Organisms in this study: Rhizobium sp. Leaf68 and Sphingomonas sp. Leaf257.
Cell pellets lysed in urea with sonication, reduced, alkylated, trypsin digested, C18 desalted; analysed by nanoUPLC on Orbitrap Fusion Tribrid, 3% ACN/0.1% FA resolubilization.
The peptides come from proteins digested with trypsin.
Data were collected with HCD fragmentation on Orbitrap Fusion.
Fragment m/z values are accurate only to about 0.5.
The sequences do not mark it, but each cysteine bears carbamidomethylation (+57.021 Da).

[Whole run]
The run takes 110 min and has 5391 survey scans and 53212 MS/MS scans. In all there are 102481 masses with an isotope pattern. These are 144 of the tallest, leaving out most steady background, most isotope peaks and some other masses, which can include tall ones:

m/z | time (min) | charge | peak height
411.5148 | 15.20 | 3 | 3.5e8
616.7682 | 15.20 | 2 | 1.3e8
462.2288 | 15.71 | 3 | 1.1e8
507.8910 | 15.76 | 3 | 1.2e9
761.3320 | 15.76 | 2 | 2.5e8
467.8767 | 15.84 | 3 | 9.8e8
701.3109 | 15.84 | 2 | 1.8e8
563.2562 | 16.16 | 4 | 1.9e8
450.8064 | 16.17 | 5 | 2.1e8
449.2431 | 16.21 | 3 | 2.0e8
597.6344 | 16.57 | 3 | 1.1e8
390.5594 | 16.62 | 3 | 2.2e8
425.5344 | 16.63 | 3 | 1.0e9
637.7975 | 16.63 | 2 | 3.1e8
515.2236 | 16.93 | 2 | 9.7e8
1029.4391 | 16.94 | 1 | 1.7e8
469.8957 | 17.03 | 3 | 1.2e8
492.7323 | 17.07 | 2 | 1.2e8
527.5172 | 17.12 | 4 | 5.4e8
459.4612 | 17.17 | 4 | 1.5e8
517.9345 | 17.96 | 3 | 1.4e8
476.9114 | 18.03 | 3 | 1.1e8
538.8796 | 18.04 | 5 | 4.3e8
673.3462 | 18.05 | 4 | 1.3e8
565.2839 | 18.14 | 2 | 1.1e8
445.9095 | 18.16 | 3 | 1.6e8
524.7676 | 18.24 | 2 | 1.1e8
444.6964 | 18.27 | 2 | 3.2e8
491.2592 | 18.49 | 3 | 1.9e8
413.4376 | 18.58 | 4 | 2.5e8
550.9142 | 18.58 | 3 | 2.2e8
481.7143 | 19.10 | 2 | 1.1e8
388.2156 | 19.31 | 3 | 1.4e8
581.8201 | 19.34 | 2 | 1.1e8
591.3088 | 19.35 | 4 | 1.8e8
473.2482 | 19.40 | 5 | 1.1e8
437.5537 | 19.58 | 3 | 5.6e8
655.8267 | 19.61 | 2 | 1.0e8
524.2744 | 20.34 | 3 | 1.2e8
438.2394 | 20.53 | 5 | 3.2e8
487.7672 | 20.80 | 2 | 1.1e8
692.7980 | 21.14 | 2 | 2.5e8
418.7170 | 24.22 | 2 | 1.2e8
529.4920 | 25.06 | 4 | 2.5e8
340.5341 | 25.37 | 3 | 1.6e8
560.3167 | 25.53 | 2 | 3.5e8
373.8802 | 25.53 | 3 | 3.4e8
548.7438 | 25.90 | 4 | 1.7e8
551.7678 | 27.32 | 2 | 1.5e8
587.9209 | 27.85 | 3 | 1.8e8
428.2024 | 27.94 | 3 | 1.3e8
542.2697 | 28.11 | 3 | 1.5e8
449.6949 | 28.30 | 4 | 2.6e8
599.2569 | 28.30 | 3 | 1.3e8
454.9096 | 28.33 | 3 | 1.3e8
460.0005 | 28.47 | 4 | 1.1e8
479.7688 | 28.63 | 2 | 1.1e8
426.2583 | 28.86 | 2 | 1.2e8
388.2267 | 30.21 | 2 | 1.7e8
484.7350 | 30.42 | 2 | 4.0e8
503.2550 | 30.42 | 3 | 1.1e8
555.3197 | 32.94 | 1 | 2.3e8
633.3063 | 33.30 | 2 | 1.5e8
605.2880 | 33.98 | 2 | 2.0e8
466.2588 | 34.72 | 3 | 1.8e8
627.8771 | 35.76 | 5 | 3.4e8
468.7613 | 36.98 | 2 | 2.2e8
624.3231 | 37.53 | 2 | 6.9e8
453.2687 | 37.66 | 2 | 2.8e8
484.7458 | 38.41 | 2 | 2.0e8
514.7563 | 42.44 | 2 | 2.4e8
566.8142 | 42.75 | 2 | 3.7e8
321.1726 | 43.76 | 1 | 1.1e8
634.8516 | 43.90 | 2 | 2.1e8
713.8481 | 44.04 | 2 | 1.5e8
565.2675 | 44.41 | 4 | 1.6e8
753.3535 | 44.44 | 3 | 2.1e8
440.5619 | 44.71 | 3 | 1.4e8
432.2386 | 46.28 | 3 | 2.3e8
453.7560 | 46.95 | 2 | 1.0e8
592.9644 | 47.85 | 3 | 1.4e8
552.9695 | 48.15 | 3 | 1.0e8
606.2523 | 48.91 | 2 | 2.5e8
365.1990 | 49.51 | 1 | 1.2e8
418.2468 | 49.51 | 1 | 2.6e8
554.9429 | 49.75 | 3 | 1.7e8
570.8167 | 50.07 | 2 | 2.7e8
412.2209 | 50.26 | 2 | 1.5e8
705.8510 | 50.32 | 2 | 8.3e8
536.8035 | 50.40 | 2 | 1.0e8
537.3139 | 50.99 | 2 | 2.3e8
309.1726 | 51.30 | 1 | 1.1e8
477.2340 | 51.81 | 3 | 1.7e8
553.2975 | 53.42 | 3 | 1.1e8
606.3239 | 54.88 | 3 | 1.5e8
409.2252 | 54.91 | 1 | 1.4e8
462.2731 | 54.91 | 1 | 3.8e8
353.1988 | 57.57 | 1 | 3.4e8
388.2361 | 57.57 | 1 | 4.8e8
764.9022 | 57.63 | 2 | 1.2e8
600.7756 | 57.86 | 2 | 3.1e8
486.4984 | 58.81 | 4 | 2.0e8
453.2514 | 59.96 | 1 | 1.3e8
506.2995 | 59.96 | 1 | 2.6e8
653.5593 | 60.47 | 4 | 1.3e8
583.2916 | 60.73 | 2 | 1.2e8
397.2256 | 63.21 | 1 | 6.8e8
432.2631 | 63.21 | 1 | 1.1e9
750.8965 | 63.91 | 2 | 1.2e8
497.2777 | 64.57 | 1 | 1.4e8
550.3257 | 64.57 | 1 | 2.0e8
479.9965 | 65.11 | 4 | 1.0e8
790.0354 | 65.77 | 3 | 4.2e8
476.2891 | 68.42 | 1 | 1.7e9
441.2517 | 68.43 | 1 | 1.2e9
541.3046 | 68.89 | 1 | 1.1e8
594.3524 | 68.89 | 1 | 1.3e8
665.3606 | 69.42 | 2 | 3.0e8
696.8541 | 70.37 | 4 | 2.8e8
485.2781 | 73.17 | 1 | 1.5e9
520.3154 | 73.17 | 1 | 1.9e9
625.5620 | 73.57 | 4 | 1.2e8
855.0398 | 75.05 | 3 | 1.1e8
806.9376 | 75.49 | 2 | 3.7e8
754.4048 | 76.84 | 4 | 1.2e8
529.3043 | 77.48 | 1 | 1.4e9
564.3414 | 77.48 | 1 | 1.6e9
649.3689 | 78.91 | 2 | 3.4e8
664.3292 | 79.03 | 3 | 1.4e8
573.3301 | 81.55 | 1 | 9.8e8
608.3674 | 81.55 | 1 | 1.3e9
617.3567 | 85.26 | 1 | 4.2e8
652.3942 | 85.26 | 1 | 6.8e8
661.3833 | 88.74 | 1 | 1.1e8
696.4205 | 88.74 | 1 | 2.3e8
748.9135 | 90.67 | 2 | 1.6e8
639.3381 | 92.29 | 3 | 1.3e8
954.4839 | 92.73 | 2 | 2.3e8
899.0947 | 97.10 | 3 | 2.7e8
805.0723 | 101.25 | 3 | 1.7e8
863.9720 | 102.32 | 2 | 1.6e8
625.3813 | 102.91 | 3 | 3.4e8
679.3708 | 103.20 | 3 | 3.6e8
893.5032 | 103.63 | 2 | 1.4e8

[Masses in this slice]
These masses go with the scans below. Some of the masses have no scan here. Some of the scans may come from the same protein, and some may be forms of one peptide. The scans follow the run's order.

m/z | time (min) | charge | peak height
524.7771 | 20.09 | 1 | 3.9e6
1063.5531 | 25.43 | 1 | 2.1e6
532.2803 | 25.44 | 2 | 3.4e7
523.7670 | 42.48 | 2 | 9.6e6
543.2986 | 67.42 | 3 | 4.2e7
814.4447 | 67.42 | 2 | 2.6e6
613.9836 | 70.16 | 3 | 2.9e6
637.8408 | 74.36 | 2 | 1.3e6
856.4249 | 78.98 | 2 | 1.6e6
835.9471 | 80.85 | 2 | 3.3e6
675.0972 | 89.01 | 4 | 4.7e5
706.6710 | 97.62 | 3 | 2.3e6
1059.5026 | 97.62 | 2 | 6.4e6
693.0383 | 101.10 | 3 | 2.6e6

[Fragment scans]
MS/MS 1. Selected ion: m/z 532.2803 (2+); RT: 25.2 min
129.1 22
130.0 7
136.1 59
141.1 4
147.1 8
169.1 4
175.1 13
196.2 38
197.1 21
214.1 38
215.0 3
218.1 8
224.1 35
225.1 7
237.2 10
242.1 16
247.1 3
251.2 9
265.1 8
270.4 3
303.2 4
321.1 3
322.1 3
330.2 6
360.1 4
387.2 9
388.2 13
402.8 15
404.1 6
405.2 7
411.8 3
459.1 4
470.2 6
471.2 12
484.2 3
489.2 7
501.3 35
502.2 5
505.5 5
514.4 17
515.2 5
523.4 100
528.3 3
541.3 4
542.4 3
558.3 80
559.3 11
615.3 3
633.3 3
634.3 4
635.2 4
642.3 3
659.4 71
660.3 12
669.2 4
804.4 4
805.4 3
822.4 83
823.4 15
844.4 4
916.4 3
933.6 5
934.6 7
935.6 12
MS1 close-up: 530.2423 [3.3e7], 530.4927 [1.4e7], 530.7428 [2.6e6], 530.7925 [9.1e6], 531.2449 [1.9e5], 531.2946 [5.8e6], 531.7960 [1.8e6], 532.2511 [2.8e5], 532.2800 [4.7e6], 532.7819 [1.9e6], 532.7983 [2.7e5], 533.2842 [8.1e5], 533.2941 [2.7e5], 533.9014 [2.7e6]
Plausible peptides: {"QLYTGPTQR": 0.99}
Source protein: Citrate synthase (N4G62_05980, A0ABU5LPD0, Sphingomonas sanguinis)
Explained peaks: 175.1 is y1, 303.2 is y2, 404.1 is y3, 501.3 is y4, 251.2 is y4++, 558.3 is y5, 659.4 is y6, 330.2 is y6++, 822.4 is y7, 411.8 is y7++, 935.6 is y8, 242.1 is b2, 405.2 is b3, 484.2 is y4-NH3, 541.3 is y5-NH3, 804.4 is y7-H2O, 402.8 is y7-H2O++, 224.1 is b2-H2O, 388.2 is b3-NH3, 489.2 is b4-NH3, 214.1 is a2, 387.2 is b3-H2O or y3-NH3, 523.4 is precursor-H2O++, 136.1 is imm. Y, 502.2 is y4 isotope, 559.3 is y5 isotope, 823.4 is y7 isotope

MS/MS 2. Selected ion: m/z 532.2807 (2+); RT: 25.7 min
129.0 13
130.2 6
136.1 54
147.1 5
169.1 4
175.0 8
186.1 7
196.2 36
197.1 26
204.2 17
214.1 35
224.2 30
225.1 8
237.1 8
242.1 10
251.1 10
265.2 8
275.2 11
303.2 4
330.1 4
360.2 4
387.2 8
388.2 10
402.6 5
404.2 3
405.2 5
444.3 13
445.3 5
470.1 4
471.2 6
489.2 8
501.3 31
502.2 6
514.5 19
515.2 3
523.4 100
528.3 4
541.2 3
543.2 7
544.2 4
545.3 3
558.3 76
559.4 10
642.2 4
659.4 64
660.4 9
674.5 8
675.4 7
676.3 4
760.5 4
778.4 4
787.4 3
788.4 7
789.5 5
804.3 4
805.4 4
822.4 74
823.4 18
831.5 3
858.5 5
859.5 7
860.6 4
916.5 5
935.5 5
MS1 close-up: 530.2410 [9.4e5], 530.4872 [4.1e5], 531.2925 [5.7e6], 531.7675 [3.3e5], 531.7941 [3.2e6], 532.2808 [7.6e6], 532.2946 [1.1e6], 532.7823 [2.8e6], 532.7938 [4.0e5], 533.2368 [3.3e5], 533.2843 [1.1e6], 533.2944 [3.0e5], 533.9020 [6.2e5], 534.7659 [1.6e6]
The same precursor as scan 1 and at about the same time. Recurring here: that scan's y2, y3, y4, y4++, y5, y6, y7 and y8.
Plausible peptides: {"QLYTGPTQR": 0.99}
Source protein: Citrate synthase (N4G62_05980, A0ABU5LPD0, Sphingomonas sanguinis)
Explained peaks: 175.0 is y1, 303.2 is y2, 404.2 is y3, 501.3 is y4, 251.1 is y4++, 558.3 is y5, 659.4 is y6, 822.4 is y7, 935.5 is y8, 242.1 is b2, 405.2 is b3, 660.4 is b6, 541.2 is y5-NH3, 804.3 is y7-H2O, 805.4 is y7-NH3, 224.2 is b2-H2O, 388.2 is b3-NH3, 489.2 is b4-NH3, 214.1 is a2, 387.2 is b3-H2O or y3-NH3, 523.4 is precursor-H2O++, 136.1 is imm. Y, 502.2 is y4 isotope, 559.4 is y5 isotope, 823.4 is y7 isotope

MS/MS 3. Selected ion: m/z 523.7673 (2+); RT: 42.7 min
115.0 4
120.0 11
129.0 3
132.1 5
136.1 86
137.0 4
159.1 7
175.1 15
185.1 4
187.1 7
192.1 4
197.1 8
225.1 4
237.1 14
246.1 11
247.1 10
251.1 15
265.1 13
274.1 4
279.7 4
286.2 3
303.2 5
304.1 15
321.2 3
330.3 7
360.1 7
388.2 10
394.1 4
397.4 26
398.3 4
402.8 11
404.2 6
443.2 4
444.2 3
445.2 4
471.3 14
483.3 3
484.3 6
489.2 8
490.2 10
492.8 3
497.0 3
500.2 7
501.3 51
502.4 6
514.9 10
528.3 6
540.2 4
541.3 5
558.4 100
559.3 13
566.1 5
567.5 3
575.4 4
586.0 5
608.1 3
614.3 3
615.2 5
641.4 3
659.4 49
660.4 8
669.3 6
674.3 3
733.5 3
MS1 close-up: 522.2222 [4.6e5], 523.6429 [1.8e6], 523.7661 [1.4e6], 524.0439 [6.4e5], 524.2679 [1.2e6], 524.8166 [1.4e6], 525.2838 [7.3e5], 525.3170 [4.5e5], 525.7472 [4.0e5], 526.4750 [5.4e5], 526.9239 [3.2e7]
Relative to scan 1, this peptide measures about 17.03 Da lighter. Shared peaks include that scan's y1, y2, y3, y4, y4++, y5 and y6. Moved by the same mass: scan 1's b2 to 225.1, b3 to 388.2.
Plausible peptides: {"(-17.03)-QLYTGPTQR": 0.99}
Source protein: Citrate synthase (N4G62_05980, A0ABU5LPD0, Sphingomonas sanguinis)
Explained peaks: 175.1 is y1, 303.2 is y2, 404.2 is y3, 501.3 is y4, 251.1 is y4++, 558.4 is y5, 659.4 is y6, 225.1 is b2, 388.2 is b3, 489.2 is b4, 286.2 is y2-NH3, 483.3 is y4-H2O, 484.3 is y4-NH3, 540.2 is y5-H2O, 541.3 is y5-NH3, 641.4 is y6-H2O, 402.8 is y7-H2O++, 471.3 is b4-H2O, 528.3 is b5-H2O, 197.1 is a2, 514.9 is precursor-H2O++, 136.1 is imm. Y, 502.4 is y4 isotope, 559.3 is y5 isotope, 660.4 is y6 isotope

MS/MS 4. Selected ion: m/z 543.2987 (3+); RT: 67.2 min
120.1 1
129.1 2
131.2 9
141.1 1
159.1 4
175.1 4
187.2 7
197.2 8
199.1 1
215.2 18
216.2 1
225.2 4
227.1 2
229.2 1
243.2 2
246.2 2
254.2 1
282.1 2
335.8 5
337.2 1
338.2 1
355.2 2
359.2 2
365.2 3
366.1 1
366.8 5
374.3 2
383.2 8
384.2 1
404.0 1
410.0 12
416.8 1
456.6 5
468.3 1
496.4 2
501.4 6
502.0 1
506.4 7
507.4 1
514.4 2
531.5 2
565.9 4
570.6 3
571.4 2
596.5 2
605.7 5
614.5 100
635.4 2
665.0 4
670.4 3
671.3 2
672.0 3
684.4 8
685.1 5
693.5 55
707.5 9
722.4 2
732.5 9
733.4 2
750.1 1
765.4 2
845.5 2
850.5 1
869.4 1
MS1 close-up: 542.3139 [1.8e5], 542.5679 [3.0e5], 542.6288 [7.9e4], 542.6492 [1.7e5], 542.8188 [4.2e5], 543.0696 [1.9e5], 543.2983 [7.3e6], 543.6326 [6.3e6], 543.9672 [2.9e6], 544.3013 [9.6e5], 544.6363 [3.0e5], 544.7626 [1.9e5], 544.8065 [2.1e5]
Plausible peptides: {"EIGTPERIPEFIAR": 0.99}
Source protein: Citrate synthase (N4G62_05980, A0ABU5LPD0, Sphingomonas sanguinis)
Explained peaks: 175.1 is y1, 506.4 is y4, 732.5 is y6, 366.8 is y6++, 845.5 is y7, 501.4 is y8++, 565.9 is y9++, 614.5 is y10++, 410.0 is y10+++, 665.0 is y11++, 693.5 is y12++, 225.2 is b2-H2O, 215.2 is a2, 383.2 is b4-H2O or b7-H2O++, 507.4 is y4 isotope, 733.4 is y6 isotope

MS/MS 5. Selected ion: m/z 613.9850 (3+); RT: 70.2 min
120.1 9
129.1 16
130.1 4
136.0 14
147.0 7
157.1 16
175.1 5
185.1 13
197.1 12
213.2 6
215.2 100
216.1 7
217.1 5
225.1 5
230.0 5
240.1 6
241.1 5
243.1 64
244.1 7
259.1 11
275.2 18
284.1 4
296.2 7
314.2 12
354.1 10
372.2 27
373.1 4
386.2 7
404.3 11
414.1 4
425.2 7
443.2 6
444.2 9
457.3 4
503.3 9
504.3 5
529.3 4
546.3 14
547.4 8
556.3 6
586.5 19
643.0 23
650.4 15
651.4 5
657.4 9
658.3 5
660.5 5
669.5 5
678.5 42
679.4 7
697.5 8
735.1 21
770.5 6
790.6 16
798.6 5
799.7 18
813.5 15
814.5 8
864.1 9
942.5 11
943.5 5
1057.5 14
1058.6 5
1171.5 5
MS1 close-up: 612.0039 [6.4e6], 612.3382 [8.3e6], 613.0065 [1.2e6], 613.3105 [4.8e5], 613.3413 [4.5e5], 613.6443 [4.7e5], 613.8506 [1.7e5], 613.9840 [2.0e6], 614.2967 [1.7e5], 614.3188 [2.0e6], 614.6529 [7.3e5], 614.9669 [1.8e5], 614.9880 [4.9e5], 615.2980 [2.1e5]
Plausible peptides: {"LEEIALNDEYFVEKK": 0.99}
Source protein: Citrate synthase (N4G62_05980, A0ABU5LPD0, Sphingomonas sanguinis)
Explained peaks: 147.0 is y1, 275.2 is y2, 404.3 is y3, 503.3 is y4, 650.4 is y5, 813.5 is y6, 942.5 is y7, 1057.5 is y8, 529.3 is y8++, 1171.5 is y9, 586.5 is y9++, 643.0 is y10++, 678.5 is y11++, 735.1 is y12++, 799.7 is y13++, 864.1 is y14++, 243.1 is b2, 372.2 is b3, 556.3 is b5, 129.1 is y1-H2O, 386.2 is y3-H2O, 790.6 is y13-H2O++, 225.1 is b2-H2O, 354.1 is b3-H2O, 215.2 is a2, 120.1 is imm. F, 136.0 is imm. Y, 373.1 is b3 isotope, 814.5 is y6 isotope, 943.5 is y7 isotope, 1058.6 is y8 isotope

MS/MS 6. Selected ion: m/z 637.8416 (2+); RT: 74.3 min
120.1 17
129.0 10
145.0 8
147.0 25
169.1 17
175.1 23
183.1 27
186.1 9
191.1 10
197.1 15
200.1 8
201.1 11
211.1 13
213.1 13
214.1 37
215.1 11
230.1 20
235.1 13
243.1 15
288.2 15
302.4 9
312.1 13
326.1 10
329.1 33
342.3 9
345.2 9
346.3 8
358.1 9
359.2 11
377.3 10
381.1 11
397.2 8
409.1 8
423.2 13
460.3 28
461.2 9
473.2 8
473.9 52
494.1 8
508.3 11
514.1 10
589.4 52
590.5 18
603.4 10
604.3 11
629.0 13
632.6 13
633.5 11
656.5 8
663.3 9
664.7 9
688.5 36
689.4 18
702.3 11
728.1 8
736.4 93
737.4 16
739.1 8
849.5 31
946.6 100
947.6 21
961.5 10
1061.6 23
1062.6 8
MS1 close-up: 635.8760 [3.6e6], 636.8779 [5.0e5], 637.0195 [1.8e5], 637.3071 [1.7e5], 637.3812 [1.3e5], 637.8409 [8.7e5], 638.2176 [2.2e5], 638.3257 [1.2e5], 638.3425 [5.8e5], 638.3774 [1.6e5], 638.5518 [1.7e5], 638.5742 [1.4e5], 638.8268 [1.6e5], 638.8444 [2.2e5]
Plausible peptides: {"VNDPLFETALR": 0.99}
Source protein: Citrate synthase (N4G62_05980, A0ABU5LPD0, Sphingomonas sanguinis)
Explained peaks: 175.1 is y1, 288.2 is y2, 359.2 is y3, 460.3 is y4, 589.4 is y5, 736.4 is y6, 849.5 is y7, 946.6 is y8, 473.9 is y8++, 1061.6 is y9, 214.1 is b2, 329.1 is b3, 197.1 is b2-NH3, 312.1 is b3-NH3, 409.1 is b4-NH3, 186.1 is a2, 629.0 is precursor-H2O++, 120.1 is imm. F, 461.2 is y4 isotope, 590.5 is y5 isotope, 737.4 is y6 isotope, 947.6 is y8 isotope, 1062.6 is y9 isotope

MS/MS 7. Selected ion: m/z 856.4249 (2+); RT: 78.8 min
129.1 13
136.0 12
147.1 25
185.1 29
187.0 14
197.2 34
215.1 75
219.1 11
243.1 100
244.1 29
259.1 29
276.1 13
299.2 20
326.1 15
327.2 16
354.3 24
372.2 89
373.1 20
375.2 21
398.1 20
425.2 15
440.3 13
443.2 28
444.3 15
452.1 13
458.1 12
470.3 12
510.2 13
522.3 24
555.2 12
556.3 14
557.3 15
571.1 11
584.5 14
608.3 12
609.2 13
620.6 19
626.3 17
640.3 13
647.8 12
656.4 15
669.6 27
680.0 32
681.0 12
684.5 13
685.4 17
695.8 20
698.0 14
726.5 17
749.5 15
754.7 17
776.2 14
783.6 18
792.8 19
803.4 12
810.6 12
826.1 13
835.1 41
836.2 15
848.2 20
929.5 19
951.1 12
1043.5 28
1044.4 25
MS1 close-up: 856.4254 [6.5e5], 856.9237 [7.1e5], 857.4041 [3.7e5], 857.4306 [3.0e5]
Relative to scan 5, this peptide measures about 128.10 Da lighter. Shared peaks include scan 5's b2, b3, b5 and y1. Shifted by that mass: scan 5's y3 to 276.1 (y2 here), y4 to 375.2 (y3 here), y5 to 522.3 (y4 here), y6 to 685.4 (y5 here), y8 to 929.5 (y7 here).
Plausible peptides: {"LEEIALNDEYFVEK": 0.99}
Source protein: Citrate synthase (N4G62_05980, A0ABU5LPD0, Sphingomonas sanguinis)
Explained peaks: 147.1 is y1, 276.1 is y2, 375.2 is y3, 522.3 is y4, 685.4 is y5, 929.5 is y7, 1043.5 is y8, 243.1 is b2, 372.2 is b3, 556.3 is b5, 669.6 is b6, 783.6 is b7, 215.1 is a2, 136.0 is imm. Y, 373.1 is b3 isotope

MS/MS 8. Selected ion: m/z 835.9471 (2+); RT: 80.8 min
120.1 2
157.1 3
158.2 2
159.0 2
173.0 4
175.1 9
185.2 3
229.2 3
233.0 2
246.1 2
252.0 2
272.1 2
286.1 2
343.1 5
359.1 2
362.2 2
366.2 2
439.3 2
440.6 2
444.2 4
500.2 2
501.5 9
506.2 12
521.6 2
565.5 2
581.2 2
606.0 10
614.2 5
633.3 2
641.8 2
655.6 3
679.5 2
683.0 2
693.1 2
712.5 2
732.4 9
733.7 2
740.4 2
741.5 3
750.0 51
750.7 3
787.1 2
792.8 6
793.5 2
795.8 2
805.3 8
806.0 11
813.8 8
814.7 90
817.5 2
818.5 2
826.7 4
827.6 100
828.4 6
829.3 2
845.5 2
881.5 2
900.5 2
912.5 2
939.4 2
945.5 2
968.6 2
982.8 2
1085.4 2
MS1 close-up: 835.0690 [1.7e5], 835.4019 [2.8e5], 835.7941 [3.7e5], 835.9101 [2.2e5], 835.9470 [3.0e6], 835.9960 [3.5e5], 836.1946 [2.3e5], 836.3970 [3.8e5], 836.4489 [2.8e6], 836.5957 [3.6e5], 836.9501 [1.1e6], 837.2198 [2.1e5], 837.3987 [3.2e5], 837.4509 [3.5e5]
Against scan 4, this peptide measures about 43.01 Da heavier. Shared peaks include scan 4's y1, y4, y6, y7 and y8++.
Plausible peptides: {"(+43.01)-EIGTPERIPEFIAR": 0.90}
Source protein: Citrate synthase (N4G62_05980, A0ABU5LPD0, Sphingomonas sanguinis)
Explained peaks: 175.1 is y1, 246.1 is y2, 359.1 is y3, 506.2 is y4, 732.4 is y6, 845.5 is y7, 501.5 is y8++, 750.0 is y13++, 173.0 is b1, 343.1 is b3, 444.2 is b4, 939.4 is b8, 157.1 is y1-H2O, 229.2 is y2-NH3, 120.1 is imm. F

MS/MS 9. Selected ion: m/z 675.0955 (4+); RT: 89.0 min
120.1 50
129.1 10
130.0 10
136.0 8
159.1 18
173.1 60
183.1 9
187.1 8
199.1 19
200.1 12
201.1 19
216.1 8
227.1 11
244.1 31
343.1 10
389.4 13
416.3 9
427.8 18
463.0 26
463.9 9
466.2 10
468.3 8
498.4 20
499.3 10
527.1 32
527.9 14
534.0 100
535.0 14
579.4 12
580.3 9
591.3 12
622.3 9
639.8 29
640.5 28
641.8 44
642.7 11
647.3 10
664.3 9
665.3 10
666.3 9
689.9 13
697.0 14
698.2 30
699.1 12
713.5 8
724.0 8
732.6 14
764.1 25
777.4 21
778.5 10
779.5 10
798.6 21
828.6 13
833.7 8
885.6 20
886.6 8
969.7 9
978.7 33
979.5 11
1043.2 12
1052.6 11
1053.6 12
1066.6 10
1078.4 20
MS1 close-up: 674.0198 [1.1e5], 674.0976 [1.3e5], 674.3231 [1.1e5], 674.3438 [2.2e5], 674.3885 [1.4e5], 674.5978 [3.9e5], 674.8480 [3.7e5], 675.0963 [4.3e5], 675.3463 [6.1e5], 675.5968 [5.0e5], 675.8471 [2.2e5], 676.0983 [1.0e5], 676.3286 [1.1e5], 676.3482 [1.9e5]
Plausible peptides: {"TVGWVAQWNEMITDPDQKIGRPR": 0.99}
Source protein: Citrate synthase (N4G62_05980, A0ABU5LPD0, Sphingomonas sanguinis)
Explained peaks: 427.8 is y7++, 1066.6 is y9, 534.0 is y9++, 641.8 is y11++, 466.2 is y12+++, 764.1 is y13++, 828.6 is y14++, 885.6 is y15++, 978.7 is y16++, 1078.4 is y18++, 201.1 is b2, 468.3 is y4-NH3, 713.5 is y18-NH3+++, 183.1 is b2-H2O, 173.1 is a2, 969.7 is y8 or y16-H2O++, 159.1 is imm. W

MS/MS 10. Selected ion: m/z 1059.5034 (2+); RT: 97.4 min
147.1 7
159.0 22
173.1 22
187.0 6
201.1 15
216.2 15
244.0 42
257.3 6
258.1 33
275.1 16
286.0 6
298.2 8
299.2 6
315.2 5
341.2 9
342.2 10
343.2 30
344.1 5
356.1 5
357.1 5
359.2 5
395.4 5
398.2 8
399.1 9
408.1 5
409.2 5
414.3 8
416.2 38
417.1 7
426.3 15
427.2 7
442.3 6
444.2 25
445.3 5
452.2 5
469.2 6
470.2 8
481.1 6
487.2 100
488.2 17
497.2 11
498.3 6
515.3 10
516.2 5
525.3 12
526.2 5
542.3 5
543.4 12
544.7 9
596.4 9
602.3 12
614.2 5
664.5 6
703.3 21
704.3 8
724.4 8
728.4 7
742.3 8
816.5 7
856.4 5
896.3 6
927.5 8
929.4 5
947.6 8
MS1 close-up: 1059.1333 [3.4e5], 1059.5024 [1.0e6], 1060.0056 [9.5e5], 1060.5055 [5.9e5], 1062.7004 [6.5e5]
Plausible peptides: {"TVGWVAQWNEMITDPDQK": 0.99}
Source protein: Citrate synthase (N4G62_05980, A0ABU5LPD0, Sphingomonas sanguinis)
Explained peaks: 147.1 is y1, 275.1 is y2, 487.2 is y4, 602.3 is y5, 703.3 is y6, 816.5 is y7, 947.6 is y8, 201.1 is b2, 258.1 is b3, 444.2 is b4, 543.4 is b5, 614.2 is b6, 742.3 is b7, 257.3 is y2-H2O, 469.2 is y4-H2O, 470.2 is y4-NH3, 929.4 is y8-H2O, 426.3 is b4-H2O, 525.3 is b5-H2O, 596.4 is b6-H2O, 724.4 is b7-H2O, 173.1 is a2, 416.2 is a4, 515.3 is a5, 159.0 is imm. W, 445.3 is b4 isotope, 488.2 is y4 isotope, 704.3 is y6 isotope

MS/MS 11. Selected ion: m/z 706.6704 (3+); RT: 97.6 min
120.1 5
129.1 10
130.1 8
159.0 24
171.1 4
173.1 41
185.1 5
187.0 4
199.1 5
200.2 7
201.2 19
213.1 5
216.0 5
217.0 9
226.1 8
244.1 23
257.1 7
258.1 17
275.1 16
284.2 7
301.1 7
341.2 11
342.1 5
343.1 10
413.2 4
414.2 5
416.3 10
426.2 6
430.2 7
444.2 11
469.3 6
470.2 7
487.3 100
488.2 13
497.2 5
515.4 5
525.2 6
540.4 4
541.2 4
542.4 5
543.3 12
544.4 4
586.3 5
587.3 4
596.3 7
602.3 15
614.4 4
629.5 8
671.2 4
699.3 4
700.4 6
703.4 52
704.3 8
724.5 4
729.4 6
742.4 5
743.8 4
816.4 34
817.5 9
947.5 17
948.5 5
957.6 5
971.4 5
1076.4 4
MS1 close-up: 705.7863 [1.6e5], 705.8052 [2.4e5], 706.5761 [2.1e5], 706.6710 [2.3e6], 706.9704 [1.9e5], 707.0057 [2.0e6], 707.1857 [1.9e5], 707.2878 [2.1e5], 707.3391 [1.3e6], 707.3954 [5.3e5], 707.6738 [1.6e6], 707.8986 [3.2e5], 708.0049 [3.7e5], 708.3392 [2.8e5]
The same neutral mass as scan 10, in a different charge state and at about the same time. Recurring here: scan 10's b6, b7, y2, y4, y5, y6, y7 and y8.
Plausible peptides: {"TVGWVAQWNEMITDPDQK": 0.99}
Source protein: Citrate synthase (N4G62_05980, A0ABU5LPD0, Sphingomonas sanguinis)
Explained peaks: 275.1 is y2, 487.3 is y4, 244.1 is y4++, 602.3 is y5, 703.4 is y6, 816.4 is y7, 947.5 is y8, 1076.4 is y9, 201.2 is b2, 258.1 is b3, 444.2 is b4, 543.3 is b5, 614.4 is b6, 742.4 is b7, 129.1 is y1-H2O, 257.1 is y2-H2O, 469.3 is y4-H2O, 470.2 is y4-NH3, 426.2 is b4-H2O, 724.5 is b7-H2O, 699.3 is b12-H2O++, 173.1 is a2, 416.3 is a4, 159.0 is imm. W, 488.2 is y4 isotope, 544.4 is b5 isotope, 704.3 is y6 isotope, 817.5 is y7 isotope, 948.5 is y8 isotope

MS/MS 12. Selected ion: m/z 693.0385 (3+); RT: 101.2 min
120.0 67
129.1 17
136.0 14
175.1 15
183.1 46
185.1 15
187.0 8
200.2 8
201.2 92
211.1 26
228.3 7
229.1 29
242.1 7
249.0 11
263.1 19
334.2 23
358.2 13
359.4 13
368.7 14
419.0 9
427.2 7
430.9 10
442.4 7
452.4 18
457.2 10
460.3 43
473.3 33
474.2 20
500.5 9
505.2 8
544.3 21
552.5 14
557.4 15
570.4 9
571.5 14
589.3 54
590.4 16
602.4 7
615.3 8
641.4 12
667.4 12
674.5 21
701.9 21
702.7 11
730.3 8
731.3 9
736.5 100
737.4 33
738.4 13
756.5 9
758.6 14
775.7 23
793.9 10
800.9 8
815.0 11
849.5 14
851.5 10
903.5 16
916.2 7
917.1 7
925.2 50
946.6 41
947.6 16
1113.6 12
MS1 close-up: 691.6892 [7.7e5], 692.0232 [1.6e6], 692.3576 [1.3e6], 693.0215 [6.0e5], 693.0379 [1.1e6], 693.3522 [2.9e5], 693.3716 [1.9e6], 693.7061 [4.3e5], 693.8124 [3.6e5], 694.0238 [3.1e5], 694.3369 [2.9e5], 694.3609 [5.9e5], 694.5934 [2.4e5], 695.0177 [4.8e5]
Relative to scan 6, the neutral mass is about 802.43 Da heavier. The peaks in common include scan 6's y1, y4, y5, y6, y7 and y8.
Plausible peptides: {"EVFDALKVNDPLFETALR": 0.99}
Source protein: Citrate synthase (N4G62_05980, A0ABU5LPD0, Sphingomonas sanguinis)
Explained peaks: 175.1 is y1, 460.3 is y4, 589.3 is y5, 736.5 is y6, 368.7 is y6++, 849.5 is y7, 946.6 is y8, 701.9 is y12++, 758.6 is y13++, 793.9 is y14++, 925.2 is y16++, 229.1 is b2, 615.3 is b11++, 442.4 is y4-H2O, 916.2 is y16-H2O++, 211.1 is b2-H2O, 358.2 is b3-H2O, 544.3 is b5-H2O, 1113.6 is b10-H2O, 557.4 is b10-H2O++, 201.2 is a2, 120.0 is imm. F, 590.4 is y5 isotope, 737.4 is y6 isotope, 947.6 is y8 isotope

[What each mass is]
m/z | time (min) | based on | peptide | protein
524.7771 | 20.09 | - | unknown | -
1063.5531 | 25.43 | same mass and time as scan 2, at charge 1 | QLYTGPTQR | Citrate synthase (A0ABU5LPD0)
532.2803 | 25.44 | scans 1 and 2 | QLYTGPTQR | Citrate synthase (A0ABU5LPD0)
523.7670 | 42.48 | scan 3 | (-17.03)-QLYTGPTQR | Citrate synthase (A0ABU5LPD0)
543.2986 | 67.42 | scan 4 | EIGTPERIPEFIAR | Citrate synthase (A0ABU5LPD0)
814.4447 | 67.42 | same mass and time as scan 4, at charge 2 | EIGTPERIPEFIAR | Citrate synthase (A0ABU5LPD0)
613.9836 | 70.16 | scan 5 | LEEIALNDEYFVEKK | Citrate synthase (A0ABU5LPD0)
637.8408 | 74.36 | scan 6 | VNDPLFETALR | Citrate synthase (A0ABU5LPD0)
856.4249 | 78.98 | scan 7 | LEEIALNDEYFVEK | Citrate synthase (A0ABU5LPD0)
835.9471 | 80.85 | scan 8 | (+43.01)-EIGTPERIPEFIAR | Citrate synthase (A0ABU5LPD0)
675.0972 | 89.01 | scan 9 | TVGWVAQWNEMITDPDQKIGRPR | Citrate synthase (A0ABU5LPD0)
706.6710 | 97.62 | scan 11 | TVGWVAQWNEMITDPDQK | Citrate synthase (A0ABU5LPD0)
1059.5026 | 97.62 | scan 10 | TVGWVAQWNEMITDPDQK | Citrate synthase (A0ABU5LPD0)
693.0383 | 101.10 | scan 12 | EVFDALKVNDPLFETALR | Citrate synthase (A0ABU5LPD0)

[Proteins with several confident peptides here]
- Scans 1, 2, 3, 4, 5, 6, 7, 8, 9, 10, 11 and 12: 8 peptides of Citrate synthase (N4G62_05980, A0ABU5LPD0, Sphingomonas sanguinis). These scans cover residues 277-290, 324-356 and 388-419 of its 427 residues.